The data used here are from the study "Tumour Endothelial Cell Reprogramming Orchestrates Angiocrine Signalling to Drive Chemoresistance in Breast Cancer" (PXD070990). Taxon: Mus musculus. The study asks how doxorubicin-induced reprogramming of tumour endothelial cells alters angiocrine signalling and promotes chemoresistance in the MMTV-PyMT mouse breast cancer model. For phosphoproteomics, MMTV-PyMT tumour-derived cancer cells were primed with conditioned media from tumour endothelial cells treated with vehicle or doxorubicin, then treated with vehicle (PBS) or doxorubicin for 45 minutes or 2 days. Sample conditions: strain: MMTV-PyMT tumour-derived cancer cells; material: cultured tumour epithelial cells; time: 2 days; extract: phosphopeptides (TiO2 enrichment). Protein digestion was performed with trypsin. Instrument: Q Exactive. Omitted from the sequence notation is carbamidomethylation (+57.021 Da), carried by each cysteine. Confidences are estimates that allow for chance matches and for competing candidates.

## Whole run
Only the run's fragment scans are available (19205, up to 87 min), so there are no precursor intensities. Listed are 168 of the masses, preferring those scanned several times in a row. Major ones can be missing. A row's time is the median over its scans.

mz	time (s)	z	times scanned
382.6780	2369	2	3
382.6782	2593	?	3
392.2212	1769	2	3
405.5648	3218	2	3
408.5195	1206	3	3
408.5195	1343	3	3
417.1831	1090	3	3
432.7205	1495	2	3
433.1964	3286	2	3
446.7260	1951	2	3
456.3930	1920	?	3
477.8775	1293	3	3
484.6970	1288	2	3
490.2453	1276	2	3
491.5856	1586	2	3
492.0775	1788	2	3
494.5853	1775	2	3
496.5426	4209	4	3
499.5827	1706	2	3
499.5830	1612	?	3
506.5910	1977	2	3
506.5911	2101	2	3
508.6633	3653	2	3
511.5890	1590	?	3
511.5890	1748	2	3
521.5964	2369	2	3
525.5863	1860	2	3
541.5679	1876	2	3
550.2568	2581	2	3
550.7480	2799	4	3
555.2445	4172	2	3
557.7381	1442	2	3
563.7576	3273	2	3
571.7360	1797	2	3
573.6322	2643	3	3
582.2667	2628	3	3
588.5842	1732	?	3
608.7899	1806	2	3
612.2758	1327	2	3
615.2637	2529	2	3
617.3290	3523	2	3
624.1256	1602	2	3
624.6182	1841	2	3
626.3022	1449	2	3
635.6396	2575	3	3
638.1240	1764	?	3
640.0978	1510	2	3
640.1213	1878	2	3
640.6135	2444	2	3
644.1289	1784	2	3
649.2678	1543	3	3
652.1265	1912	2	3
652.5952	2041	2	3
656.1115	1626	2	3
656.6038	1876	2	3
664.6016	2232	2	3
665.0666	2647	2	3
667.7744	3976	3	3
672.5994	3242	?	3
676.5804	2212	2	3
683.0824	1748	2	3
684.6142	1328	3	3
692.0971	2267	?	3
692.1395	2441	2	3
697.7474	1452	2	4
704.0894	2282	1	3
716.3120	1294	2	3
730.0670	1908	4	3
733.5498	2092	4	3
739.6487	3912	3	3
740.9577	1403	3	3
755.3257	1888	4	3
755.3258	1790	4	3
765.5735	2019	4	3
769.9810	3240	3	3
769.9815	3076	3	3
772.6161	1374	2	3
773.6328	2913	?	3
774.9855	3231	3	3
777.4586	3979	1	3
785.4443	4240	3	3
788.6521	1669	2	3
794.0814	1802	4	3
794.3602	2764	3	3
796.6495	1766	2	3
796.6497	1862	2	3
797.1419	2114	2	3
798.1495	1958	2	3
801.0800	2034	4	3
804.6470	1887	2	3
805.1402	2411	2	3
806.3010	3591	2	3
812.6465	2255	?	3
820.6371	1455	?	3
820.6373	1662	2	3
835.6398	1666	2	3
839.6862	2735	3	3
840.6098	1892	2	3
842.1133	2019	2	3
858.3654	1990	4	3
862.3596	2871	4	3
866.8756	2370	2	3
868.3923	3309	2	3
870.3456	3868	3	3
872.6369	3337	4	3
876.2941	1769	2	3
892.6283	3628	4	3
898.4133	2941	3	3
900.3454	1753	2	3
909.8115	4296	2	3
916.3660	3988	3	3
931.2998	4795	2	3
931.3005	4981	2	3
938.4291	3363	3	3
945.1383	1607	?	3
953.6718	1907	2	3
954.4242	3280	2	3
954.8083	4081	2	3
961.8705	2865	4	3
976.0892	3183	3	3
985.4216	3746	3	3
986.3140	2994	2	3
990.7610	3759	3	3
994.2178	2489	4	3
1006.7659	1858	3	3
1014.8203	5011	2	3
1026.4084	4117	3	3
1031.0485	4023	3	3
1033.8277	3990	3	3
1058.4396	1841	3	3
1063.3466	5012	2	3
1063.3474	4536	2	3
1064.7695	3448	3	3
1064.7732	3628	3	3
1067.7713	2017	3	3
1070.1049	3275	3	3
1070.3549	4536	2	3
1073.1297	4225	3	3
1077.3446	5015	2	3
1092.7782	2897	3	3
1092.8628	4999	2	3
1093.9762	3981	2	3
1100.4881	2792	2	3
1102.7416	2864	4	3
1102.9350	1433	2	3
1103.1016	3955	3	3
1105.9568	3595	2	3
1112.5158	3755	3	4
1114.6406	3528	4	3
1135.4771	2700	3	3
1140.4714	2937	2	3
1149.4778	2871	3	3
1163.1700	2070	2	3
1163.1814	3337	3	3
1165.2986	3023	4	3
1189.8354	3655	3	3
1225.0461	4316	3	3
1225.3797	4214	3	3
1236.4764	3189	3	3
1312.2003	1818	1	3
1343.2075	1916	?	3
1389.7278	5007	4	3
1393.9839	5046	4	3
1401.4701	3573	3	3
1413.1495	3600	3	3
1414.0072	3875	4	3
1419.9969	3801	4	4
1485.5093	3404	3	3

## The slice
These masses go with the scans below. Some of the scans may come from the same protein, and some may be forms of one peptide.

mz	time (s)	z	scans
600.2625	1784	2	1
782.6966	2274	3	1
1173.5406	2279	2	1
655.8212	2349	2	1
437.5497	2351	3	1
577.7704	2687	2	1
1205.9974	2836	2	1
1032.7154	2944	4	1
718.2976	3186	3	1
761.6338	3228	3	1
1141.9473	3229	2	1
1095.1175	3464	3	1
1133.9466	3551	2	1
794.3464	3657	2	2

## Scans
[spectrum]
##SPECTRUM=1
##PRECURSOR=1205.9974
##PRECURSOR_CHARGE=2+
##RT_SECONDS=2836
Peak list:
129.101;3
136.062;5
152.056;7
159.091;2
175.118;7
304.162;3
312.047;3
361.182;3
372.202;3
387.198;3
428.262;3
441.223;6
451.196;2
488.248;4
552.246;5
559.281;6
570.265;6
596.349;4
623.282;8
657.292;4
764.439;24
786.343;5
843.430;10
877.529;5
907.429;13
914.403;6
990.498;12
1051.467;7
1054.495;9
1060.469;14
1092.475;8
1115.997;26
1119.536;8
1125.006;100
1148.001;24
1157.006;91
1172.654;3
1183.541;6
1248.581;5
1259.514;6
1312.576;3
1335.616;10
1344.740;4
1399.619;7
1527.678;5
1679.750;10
Explained peaks: 159.091 [imm(W)], 175.118 [y1], 304.162 [y2], 372.202 [b3], 387.198 [y3-CH4SO], 441.223 [b4-H3PO4], 451.196 [y3], 488.248 [y4-CH4SO], 552.246 [y4], 559.281 [y5-CH4SO], 570.265 [b5-H3PO4], 623.282 [y5], 657.292 [b6-H3PO4], 786.343 [b7-H3PO4], 843.430 [y9-CH4SO], 907.429 [y9], 914.403 [b8-H3PO4], 990.498 [y10-CH4SO], 1054.495 [y10], 1119.536 [y11-CH4SO], 1157.006 [prec-H3PO4 2+], 1183.541 [y11], 1248.581 [y12-CH4SO], 1259.514 [b11-H3PO4], 1312.576 [y12], 1335.616 [y13-CH4SO], 1399.619 [y13], 1527.678 [y14], 1679.750 [y16-CH4SO]
Candidate sequences:
- KGWS(ph)ESEQSEEFGGGIATM(ox)ER - 0.75
- KGWSES(ph)EQSEEFGGGIATM(ox)ER - 0.25
Too few site-determining ions to place the modification firmly.

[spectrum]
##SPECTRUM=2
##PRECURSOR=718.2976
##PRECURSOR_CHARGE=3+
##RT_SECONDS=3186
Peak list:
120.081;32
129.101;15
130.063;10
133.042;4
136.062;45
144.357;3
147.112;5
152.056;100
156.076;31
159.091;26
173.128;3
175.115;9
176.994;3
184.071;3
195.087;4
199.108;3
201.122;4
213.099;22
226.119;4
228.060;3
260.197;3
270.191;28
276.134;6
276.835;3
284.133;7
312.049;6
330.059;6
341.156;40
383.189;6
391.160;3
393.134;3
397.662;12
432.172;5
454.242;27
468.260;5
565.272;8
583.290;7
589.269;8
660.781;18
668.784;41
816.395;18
Explained peaks: 133.042 [imm(C(cam))], 156.076 [y1], 159.091 [imm(W)], 195.087 [y2-H2O], 213.099 [y2], 270.191 [b2], 284.133 [y3], 341.156 [y4], 397.662 [b6 2+], 454.242 [y5], 468.260 [b4-H3PO4], 565.272 [y6-H2O], 583.290 [y6]
Candidate sequences:
- RLS(ph)ENNCSLDDWEIGAGH - 0.80
- RLSENNCS(ph)LDDWEIGAGH - 0.20
Too few site-determining ions to place the modification firmly.

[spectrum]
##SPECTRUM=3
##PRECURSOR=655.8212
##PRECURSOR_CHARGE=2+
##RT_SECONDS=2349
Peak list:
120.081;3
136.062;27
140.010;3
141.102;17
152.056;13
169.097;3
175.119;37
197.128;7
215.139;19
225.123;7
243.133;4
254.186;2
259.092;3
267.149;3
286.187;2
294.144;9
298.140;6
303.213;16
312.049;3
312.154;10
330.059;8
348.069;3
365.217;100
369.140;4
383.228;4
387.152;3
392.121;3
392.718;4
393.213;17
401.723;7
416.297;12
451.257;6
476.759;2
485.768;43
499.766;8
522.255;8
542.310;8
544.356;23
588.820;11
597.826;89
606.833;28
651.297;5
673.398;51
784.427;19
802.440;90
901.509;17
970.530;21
Explained peaks: 175.119 [y1], 215.139 [a2], 225.123 [b2-H2O], 243.133 [b2], 259.092 [int(EE)], 286.187 [y2-NH3], 303.213 [y2], 312.154 [b3-H3PO4], 369.140 [int(EEQ-H2O)], 387.152 [int(EEQ)], 392.121 [b3-H2O], 392.718 [y6-H2O 2+], 393.213 [y6-NH3 2+], 401.723 [y6 2+], 416.297 [y3], 451.257 [y7 2+], 485.768 [y8-H3PO4 2+], 542.310 [y9-H3PO4 2+], 544.356 [y4], 606.833 [prec-H3PO4 2+], 673.398 [y5], 784.427 [y6-H2O], 802.440 [y6], 901.509 [y7], 970.530 [y8-H3PO4]
Candidate sequences:
- ELS(ph)VEEQIKR - 0.99

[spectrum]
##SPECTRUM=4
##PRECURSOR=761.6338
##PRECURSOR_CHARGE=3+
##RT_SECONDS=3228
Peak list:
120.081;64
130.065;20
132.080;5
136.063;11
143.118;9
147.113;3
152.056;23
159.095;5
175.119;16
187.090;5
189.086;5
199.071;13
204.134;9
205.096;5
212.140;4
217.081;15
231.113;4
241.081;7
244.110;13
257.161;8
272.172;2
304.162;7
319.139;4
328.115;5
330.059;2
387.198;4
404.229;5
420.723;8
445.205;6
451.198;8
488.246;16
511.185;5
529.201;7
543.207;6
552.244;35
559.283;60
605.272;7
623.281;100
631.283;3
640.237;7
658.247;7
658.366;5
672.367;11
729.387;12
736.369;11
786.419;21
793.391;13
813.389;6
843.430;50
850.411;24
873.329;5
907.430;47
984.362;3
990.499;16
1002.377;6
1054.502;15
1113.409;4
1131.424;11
Explained peaks: 120.081 [imm(F)], 175.119 [y1], 189.086 [int(SE-CO)], 199.071 [int(SE-H2O)], 205.096 [int(FG)], 217.081 [int(SE)], 244.110 [b2], 304.162 [y2], 319.139 [int(FGGG)], 387.198 [y3-CH4SO], 451.198 [y3], 488.246 [y4-CH4SO], 529.201 [b5-H3PO4], 552.244 [y4], 559.283 [y5-CH4SO], 605.272 [y5-H2O], 623.281 [y5], 658.247 [b6-H3PO4], 672.367 [y6-CH4SO], 729.387 [y7-CH4SO], 736.369 [y6], 793.391 [y7], 843.430 [y9-CH4SO], 850.411 [y8], 873.329 [b8-H3PO4], 907.430 [y9], 990.499 [y10-CH4SO], 1002.377 [b9-H3PO4], 1054.502 [y10], 1131.424 [b10-H3PO4]
Candidate sequences:
- GWSES(ph)EQSEEFGGGIATM(ox)ER - 0.45
- GWS(ph)ESEQSEEFGGGIATM(ox)ER - 0.35
- GWSESEQS(ph)EEFGGGIATM(ox)ER - 0.15
Too few site-determining ions to place the modification firmly.

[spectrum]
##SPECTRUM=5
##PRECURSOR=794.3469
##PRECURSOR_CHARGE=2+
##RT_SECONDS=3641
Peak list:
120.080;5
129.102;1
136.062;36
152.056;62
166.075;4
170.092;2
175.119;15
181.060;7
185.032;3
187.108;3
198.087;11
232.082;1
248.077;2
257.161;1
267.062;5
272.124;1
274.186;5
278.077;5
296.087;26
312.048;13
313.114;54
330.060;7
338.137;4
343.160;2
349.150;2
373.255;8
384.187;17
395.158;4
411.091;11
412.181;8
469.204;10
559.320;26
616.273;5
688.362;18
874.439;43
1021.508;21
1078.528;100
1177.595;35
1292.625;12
Explained peaks: 120.080 [imm(F)], 175.119 [y1], 198.087 [b2-H3PO4], 257.161 [y2-NH3], 272.124 [int(DVG)], 274.186 [y2], 313.114 [b3-H3PO4], 343.160 [int(QDV)], 373.255 [y3], 411.091 [b3], 412.181 [b4-H3PO4], 469.204 [b5-H3PO4], 559.320 [y5], 616.273 [b6-H3PO4], 688.362 [y6], 874.439 [y7], 1021.508 [y8], 1078.528 [y9], 1177.595 [y10], 1292.625 [y11]
Candidate sequences:
- S(ph)QDVGFWEGEVVR - 0.99

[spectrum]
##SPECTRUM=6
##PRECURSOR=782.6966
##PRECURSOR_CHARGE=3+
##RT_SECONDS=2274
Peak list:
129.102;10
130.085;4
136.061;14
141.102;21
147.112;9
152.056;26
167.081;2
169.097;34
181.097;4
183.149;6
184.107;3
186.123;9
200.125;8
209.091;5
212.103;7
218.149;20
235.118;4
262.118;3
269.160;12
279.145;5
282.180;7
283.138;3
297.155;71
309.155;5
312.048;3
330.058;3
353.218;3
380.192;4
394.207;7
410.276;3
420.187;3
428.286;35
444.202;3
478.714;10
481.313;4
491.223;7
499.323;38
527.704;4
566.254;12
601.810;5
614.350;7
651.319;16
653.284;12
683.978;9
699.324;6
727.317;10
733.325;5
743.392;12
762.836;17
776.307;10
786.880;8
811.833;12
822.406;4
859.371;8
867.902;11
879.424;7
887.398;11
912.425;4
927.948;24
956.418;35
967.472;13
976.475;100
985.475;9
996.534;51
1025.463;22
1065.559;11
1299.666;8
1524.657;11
Explained peaks: 129.102 [y1-H2O], 130.085 [y1-NH3], 141.102 [a2], 147.112 [y1], 169.097 [b2], 184.107 [int(PN-CO)], 212.103 [int(PN)], 218.149 [y2], 235.118 [int(PH)], 269.160 [a3], 279.145 [b3-H2O], 282.180 [int(API)], 283.138 [int(PNA)], 297.155 [b3], 309.155 [int(PPN)], 353.218 [int(APIA)], 380.192 [int(PPNA)], 394.207 [b4], 410.276 [y4-H2O], 428.286 [y4], 499.323 [y5], 566.254 [int(PPNAGE)], 601.810 [y12-H3PO4 2+], 614.350 [y6], 683.978 [y20 3+], 699.324 [y13 2+], 743.392 [y7], 786.880 [y16-H3PO4 2+], 822.406 [y17-H3PO4 2+], 879.424 [y18-H3PO4 2+], 927.948 [y19-H3PO4 2+], 976.475 [y20-H3PO4 2+], 996.534 [y10], 1025.463 [y20 2+], 1065.559 [y11-H3PO4], 1299.666 [y13-H3PO4]
Candidate sequences:
- PAQPPNAGESPHS(ph)PGVEDAPIAK - 0.99

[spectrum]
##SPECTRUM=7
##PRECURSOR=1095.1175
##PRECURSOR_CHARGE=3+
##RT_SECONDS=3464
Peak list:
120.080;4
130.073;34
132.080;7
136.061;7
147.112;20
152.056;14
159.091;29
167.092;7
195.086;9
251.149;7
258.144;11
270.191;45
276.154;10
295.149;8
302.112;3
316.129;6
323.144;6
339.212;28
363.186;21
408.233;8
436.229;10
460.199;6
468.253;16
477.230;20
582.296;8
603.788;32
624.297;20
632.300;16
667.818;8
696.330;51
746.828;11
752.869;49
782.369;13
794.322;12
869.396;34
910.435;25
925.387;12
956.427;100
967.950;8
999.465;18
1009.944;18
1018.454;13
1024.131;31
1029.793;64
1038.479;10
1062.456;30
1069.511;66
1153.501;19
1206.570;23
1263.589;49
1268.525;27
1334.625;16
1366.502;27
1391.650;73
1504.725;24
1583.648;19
Explained peaks: 120.080 [imm(F)], 147.112 [y1], 159.091 [imm(W)], 167.092 [int(GH-CO)], 195.086 [int(GH)], 251.149 [int(HL)], 258.144 [y2-H2O], 270.191 [b2], 276.154 [y2], 302.112 [int(DW)], 316.129 [int(WE)], 323.144 [int(GAGH)], 339.212 [b3-H3PO4], 363.186 [y3], 460.199 [y4-NH3], 468.253 [b4-H3PO4], 477.230 [y4], 582.296 [b5-H3PO4], 603.788 [y11 2+], 624.297 [y5], 632.300 [y12 2+], 667.818 [y13 2+], 696.330 [y14 2+], 752.869 [y15 2+], 782.369 [y7], 794.322 [b6], 869.396 [y8], 910.435 [y17 2+], 956.427 [y9], 967.950 [y18 2+], 1062.456 [prec-H3PO4 3+], 1069.511 [y10], 1206.570 [y11], 1263.589 [y12], 1334.625 [y13], 1366.502 [b11-H3PO4], 1391.650 [y14], 1504.725 [y15]
Candidate sequences:
- RLS(ph)ENNCS(ph)LDDWEIGAGHLSSSAFNSEK - 0.99

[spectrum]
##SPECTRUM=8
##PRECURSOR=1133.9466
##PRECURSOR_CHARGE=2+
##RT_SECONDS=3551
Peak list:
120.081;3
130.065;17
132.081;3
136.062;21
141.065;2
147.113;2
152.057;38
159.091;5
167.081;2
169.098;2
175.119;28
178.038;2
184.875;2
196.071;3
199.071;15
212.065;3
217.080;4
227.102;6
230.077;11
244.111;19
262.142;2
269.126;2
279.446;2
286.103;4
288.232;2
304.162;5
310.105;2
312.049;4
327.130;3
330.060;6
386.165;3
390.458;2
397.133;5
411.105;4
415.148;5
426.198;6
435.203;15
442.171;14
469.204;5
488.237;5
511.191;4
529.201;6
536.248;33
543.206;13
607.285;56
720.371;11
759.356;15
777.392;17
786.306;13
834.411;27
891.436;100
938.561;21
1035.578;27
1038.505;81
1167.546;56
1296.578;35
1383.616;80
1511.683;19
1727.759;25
Explained peaks: 120.081 [imm(F)], 159.091 [imm(W)], 175.119 [y1], 199.071 [int(ES-H2O)], 217.080 [int(ES)], 244.111 [b2], 304.162 [y2], 411.105 [b3], 435.203 [y3], 442.171 [b4-H3PO4], 529.201 [b5-H3PO4], 536.248 [y4], 607.285 [y5], 720.371 [y6], 777.392 [y7], 786.306 [b7-H3PO4], 834.411 [y8], 891.436 [y9], 1038.505 [y10], 1167.546 [y11], 1296.578 [y12], 1383.616 [y13], 1511.683 [y14], 1727.759 [y16]
Candidate sequences:
- GWS(ph)ESEQSEEFGGGIATMER - 0.98

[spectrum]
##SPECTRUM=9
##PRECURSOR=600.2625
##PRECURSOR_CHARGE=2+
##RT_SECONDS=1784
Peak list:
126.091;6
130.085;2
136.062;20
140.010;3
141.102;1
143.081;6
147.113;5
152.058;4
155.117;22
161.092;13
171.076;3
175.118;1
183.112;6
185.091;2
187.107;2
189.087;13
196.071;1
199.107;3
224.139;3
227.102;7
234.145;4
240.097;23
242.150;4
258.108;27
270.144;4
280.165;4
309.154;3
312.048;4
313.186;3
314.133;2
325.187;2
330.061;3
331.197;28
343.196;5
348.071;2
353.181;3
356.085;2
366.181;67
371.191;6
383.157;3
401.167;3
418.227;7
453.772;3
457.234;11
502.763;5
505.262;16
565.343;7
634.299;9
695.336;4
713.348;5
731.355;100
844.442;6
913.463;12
Explained peaks: 130.085 [y1-NH3], 147.113 [y1], 161.092 [a2], 171.076 [b2-H2O], 185.091 [int(SP)], 189.087 [b2], 199.107 [int(PE-CO)], 227.102 [int(PE)], 234.145 [y2], 258.108 [b3-H3PO4], 313.186 [y3-H2O], 314.133 [int(PES)], 331.197 [y3], 356.085 [b3], 366.181 [y7 2+], 371.191 [b4-H3PO4], 401.167 [int(PESS)], 418.227 [y4], 457.234 [y9-H3PO4 2+], 505.262 [y5], 634.299 [y6], 713.348 [y7-H2O], 731.355 [y7], 844.442 [y8], 913.463 [y9-H3PO4]
Candidate sequences:
- TSS(ph)LPESSPSK - 0.98

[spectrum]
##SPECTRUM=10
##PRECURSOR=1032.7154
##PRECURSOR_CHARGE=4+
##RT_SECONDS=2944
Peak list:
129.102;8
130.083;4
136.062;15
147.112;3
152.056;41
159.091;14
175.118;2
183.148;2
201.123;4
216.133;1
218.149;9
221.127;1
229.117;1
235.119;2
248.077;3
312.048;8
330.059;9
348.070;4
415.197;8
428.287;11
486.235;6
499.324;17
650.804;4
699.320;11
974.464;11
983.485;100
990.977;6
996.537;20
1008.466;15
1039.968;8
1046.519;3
Explained peaks: 129.102 [y1-H2O], 147.112 [y1], 159.091 [imm(W)], 201.123 [a2], 218.149 [y2], 229.117 [b2], 415.197 [b3], 428.287 [y4], 486.235 [b4], 499.324 [y5], 650.804 [y12 2+], 699.320 [y13 2+], 990.977 [b18-H3PO4 2+], 996.537 [y10], 1039.968 [b18 2+]
Candidate sequences:
- DLWASKS(ph)DNEETLGRPAQPPNAGESPHS(ph)PGVEDAPIAK - 0.25
- DLWAS(ph)KSDNEETLGRPAQPPNAGESPHS(ph)PGVEDAPIAK - 0.20
- DLWASKS(ph)DNEETLGRPAQPPNAGES(ph)PHSPGVEDAPIAK - 0.15
- DLWAS(ph)KSDNEETLGRPAQPPNAGES(ph)PHSPGVEDAPIAK - 0.10
Too few site-determining ions to place the modification firmly.

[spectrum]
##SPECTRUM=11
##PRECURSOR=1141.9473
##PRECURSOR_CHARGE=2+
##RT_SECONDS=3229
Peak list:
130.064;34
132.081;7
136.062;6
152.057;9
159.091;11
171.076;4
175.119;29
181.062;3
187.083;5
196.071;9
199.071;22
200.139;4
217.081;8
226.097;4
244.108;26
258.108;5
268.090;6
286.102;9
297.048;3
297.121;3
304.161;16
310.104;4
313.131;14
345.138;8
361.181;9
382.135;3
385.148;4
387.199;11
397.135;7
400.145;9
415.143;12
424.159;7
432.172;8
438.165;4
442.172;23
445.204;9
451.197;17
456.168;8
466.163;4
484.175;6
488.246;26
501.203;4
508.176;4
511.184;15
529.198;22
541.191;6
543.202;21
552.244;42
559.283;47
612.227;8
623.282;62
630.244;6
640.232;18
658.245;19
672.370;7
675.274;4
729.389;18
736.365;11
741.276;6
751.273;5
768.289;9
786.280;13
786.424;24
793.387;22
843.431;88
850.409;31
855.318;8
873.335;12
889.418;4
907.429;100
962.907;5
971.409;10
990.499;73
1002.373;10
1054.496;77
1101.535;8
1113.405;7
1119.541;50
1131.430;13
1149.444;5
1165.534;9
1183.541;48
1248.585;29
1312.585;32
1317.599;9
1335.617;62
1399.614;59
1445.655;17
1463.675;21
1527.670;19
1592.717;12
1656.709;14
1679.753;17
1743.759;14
Relative to scan 8, the neutral mass is about 16.00 Da heavier. Shared peaks include scan 8's b2, y1 and y2. Moved by the same mass: scan 8's y3 to 451.197, y4 to 552.244, y5 to 623.282, y6 to 736.365, y7 to 793.387.
Explained peaks: 159.091 [imm(W)], 175.119 [y1], 199.071 [int(ES-H2O)], 217.081 [int(ES)], 226.097 [b2-H2O], 244.108 [b2], 258.108 [int(EQ)], 297.048 [int(S(ph)E)], 304.161 [y2], 313.131 [b3-H3PO4], 345.138 [int(SEQ)], 387.199 [y3-CH4SO], 432.172 [int(SEQS)], 442.172 [b4-H3PO4], 451.197 [y3], 488.246 [y4-CH4SO], 529.198 [b5-H3PO4], 552.244 [y4], 559.283 [y5-CH4SO], 623.282 [y5], 658.245 [b6-H3PO4], 672.370 [y6-CH4SO], 729.389 [y7-CH4SO], 736.365 [y6], 793.387 [y7], 843.431 [y9-CH4SO], 850.409 [y8], 873.335 [b8-H3PO4], 889.418 [y9-H2O], 907.429 [y9], 971.409 [y18-H3PO4 2+], 990.499 [y10-CH4SO], 1002.373 [b9-H3PO4], 1054.496 [y10], 1119.541 [y11-CH4SO], 1131.430 [b10-H3PO4], 1165.534 [y11-H2O], 1183.541 [y11], 1248.585 [y12-CH4SO], 1312.585 [y12], 1335.617 [y13-CH4SO], 1399.614 [y13], 1463.675 [y14-CH4SO], 1527.670 [y14], 1592.717 [y15-CH4SO], 1656.709 [y15], 1679.753 [y16-CH4SO], 1743.759 [y16]
Candidate sequences:
- GWS(ph)ESEQSEEFGGGIATM(ox)ER - 0.95
- GWSES(ph)EQSEEFGGGIATM(ox)ER - 0.05
Too few site-determining ions to place the modification firmly.

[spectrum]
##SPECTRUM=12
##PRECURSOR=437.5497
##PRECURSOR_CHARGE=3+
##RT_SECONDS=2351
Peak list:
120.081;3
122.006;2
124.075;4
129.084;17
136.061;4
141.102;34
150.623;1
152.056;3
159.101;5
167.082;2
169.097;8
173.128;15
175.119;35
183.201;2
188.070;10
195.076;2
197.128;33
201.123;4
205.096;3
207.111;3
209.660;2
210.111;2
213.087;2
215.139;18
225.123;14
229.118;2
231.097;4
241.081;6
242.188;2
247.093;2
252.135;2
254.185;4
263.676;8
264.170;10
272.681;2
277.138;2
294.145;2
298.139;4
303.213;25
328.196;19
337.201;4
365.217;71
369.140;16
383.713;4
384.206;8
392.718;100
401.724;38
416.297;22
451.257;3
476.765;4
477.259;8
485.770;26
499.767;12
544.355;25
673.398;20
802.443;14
Same neutral mass as scan 3, in a different charge state and at about the same time. Shared peaks include that scan's y1, y2, y3, y4, y5, y6, y6 2+ and y7 2+.
Explained peaks: 175.119 [y1], 201.123 [int(VE-CO)], 215.139 [a2], 225.123 [b2-H2O], 229.118 [int(VE)], 264.170 [y4-NH3 2+], 272.681 [y4 2+], 303.213 [y2], 328.196 [y5-H2O 2+], 337.201 [y5 2+], 392.718 [y6-H2O 2+], 401.724 [y6 2+], 416.297 [y3], 451.257 [y7 2+], 485.770 [y8-H3PO4 2+], 544.355 [y4], 673.398 [y5], 802.443 [y6]
Candidate sequences:
- ELS(ph)VEEQIKR - 0.99

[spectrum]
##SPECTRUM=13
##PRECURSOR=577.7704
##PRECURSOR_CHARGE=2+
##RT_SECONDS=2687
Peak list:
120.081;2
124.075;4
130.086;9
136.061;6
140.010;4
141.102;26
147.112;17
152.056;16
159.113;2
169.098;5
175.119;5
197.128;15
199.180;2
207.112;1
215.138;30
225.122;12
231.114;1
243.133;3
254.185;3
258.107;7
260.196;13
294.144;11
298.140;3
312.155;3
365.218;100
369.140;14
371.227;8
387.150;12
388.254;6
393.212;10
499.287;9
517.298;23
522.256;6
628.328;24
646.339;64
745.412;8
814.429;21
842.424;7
Relative to scan 12, this peptide measures about 156.10 Da lighter. Shifted by that mass: scan 12's y2 to 147.112 (y1 here), y3 to 260.196 (y2 here), y4 to 388.254 (y3 here), y5 to 517.298 (y4 here), y6 to 646.339 (y5 here).
Explained peaks: 130.086 [y1-NH3], 147.112 [y1], 215.138 [a2], 225.122 [b2-H2O], 243.133 [b2], 258.107 [int(EQ)], 260.196 [y2], 312.155 [b3-H3PO4], 369.140 [int(EEQ-H2O)], 371.227 [y3-NH3], 387.150 [int(EEQ)], 388.254 [y3], 499.287 [y4-H2O], 517.298 [y4], 628.328 [y5-H2O], 646.339 [y5], 745.412 [y6], 814.429 [y7-H3PO4]
Candidate sequences:
- ELS(ph)VEEQIK - 0.99

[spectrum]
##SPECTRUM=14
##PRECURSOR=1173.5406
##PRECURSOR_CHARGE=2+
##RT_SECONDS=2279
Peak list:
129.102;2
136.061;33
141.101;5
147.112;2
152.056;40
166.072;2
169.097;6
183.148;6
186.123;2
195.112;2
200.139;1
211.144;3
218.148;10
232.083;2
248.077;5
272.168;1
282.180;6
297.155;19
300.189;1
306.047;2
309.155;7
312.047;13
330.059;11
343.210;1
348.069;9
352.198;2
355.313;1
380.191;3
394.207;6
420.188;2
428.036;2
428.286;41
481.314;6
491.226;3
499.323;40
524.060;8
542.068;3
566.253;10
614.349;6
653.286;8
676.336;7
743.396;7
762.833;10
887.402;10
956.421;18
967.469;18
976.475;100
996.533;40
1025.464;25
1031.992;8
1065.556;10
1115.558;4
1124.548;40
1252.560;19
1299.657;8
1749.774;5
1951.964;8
The same neutral mass as scan 6, in a different charge state and at about the same time. Shared peaks include that scan's y1, y2, y4, y5, y6, y7, y10 and y20 2+.
Explained peaks: 129.102 [y1-H2O], 141.101 [a2], 147.112 [y1], 169.097 [b2], 183.148 [int(PI-CO)], 195.112 [int(PP)], 200.139 [y2-H2O], 211.144 [int(PI)], 218.148 [y2], 282.180 [int(API)], 297.155 [b3], 309.155 [int(PPN)], 380.191 [int(PPNA)], 394.207 [b4], 428.286 [y4], 499.323 [y5], 566.253 [int(PPNAGE)], 614.349 [y6], 676.336 [b7], 743.396 [y7], 976.475 [y20-H3PO4 2+], 996.533 [y10], 1025.464 [y20 2+], 1065.556 [y11-H3PO4], 1124.548 [prec-H3PO4 2+], 1252.560 [b13-H3PO4], 1299.657 [y13-H3PO4], 1749.774 [b18-H3PO4]
Candidate sequences:
- PAQPPNAGESPHS(ph)PGVEDAPIAK - 0.95

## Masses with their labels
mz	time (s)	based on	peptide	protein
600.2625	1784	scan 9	TSS(ph)LPESSPSK	Lima1
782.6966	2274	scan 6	PAQPPNAGESPHS(ph)PGVEDAPIAK	Lima1
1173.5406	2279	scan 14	PAQPPNAGESPHS(ph)PGVEDAPIAK	Lima1
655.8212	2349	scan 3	ELS(ph)VEEQIKR	Lima1
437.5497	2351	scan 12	ELS(ph)VEEQIKR	Lima1
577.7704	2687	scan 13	ELS(ph)VEEQIK	Lima1
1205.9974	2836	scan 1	KGWS(ph)ESEQSEEFGGGIATM(ox)ER (site uncertain)	Lima1
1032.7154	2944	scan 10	DLWASKS(ph)DNEETLGRPAQPPNAGESPHS(ph)PGVEDAPIAK (only a guess)	Lima1, if the peptide is right
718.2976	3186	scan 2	RLS(ph)ENNCSLDDWEIGAGH (site uncertain)	Lima1
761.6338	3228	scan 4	GWSES(ph)EQSEEFGGGIATM(ox)ER (site uncertain)	Lima1
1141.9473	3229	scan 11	GWS(ph)ESEQSEEFGGGIATM(ox)ER (site uncertain)	Lima1
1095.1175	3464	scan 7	RLS(ph)ENNCS(ph)LDDWEIGAGHLSSSAFNSEK	Lima1
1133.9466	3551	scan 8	GWS(ph)ESEQSEEFGGGIATMER	Lima1
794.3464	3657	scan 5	S(ph)QDVGFWEGEVVR	Lima1

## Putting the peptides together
- Scans 1, 2, 3, 4, 5, 6, 7, 8, 9, 11, 12, 13 and 14: 9 peptides of LIM domain and actin-binding protein 1 (Lima1, Q9ERG0). These scans cover residues 223-250, 365-375, 476-498, 612-632 and 720-742 of its 753 residues. Scan 10 may belong here too.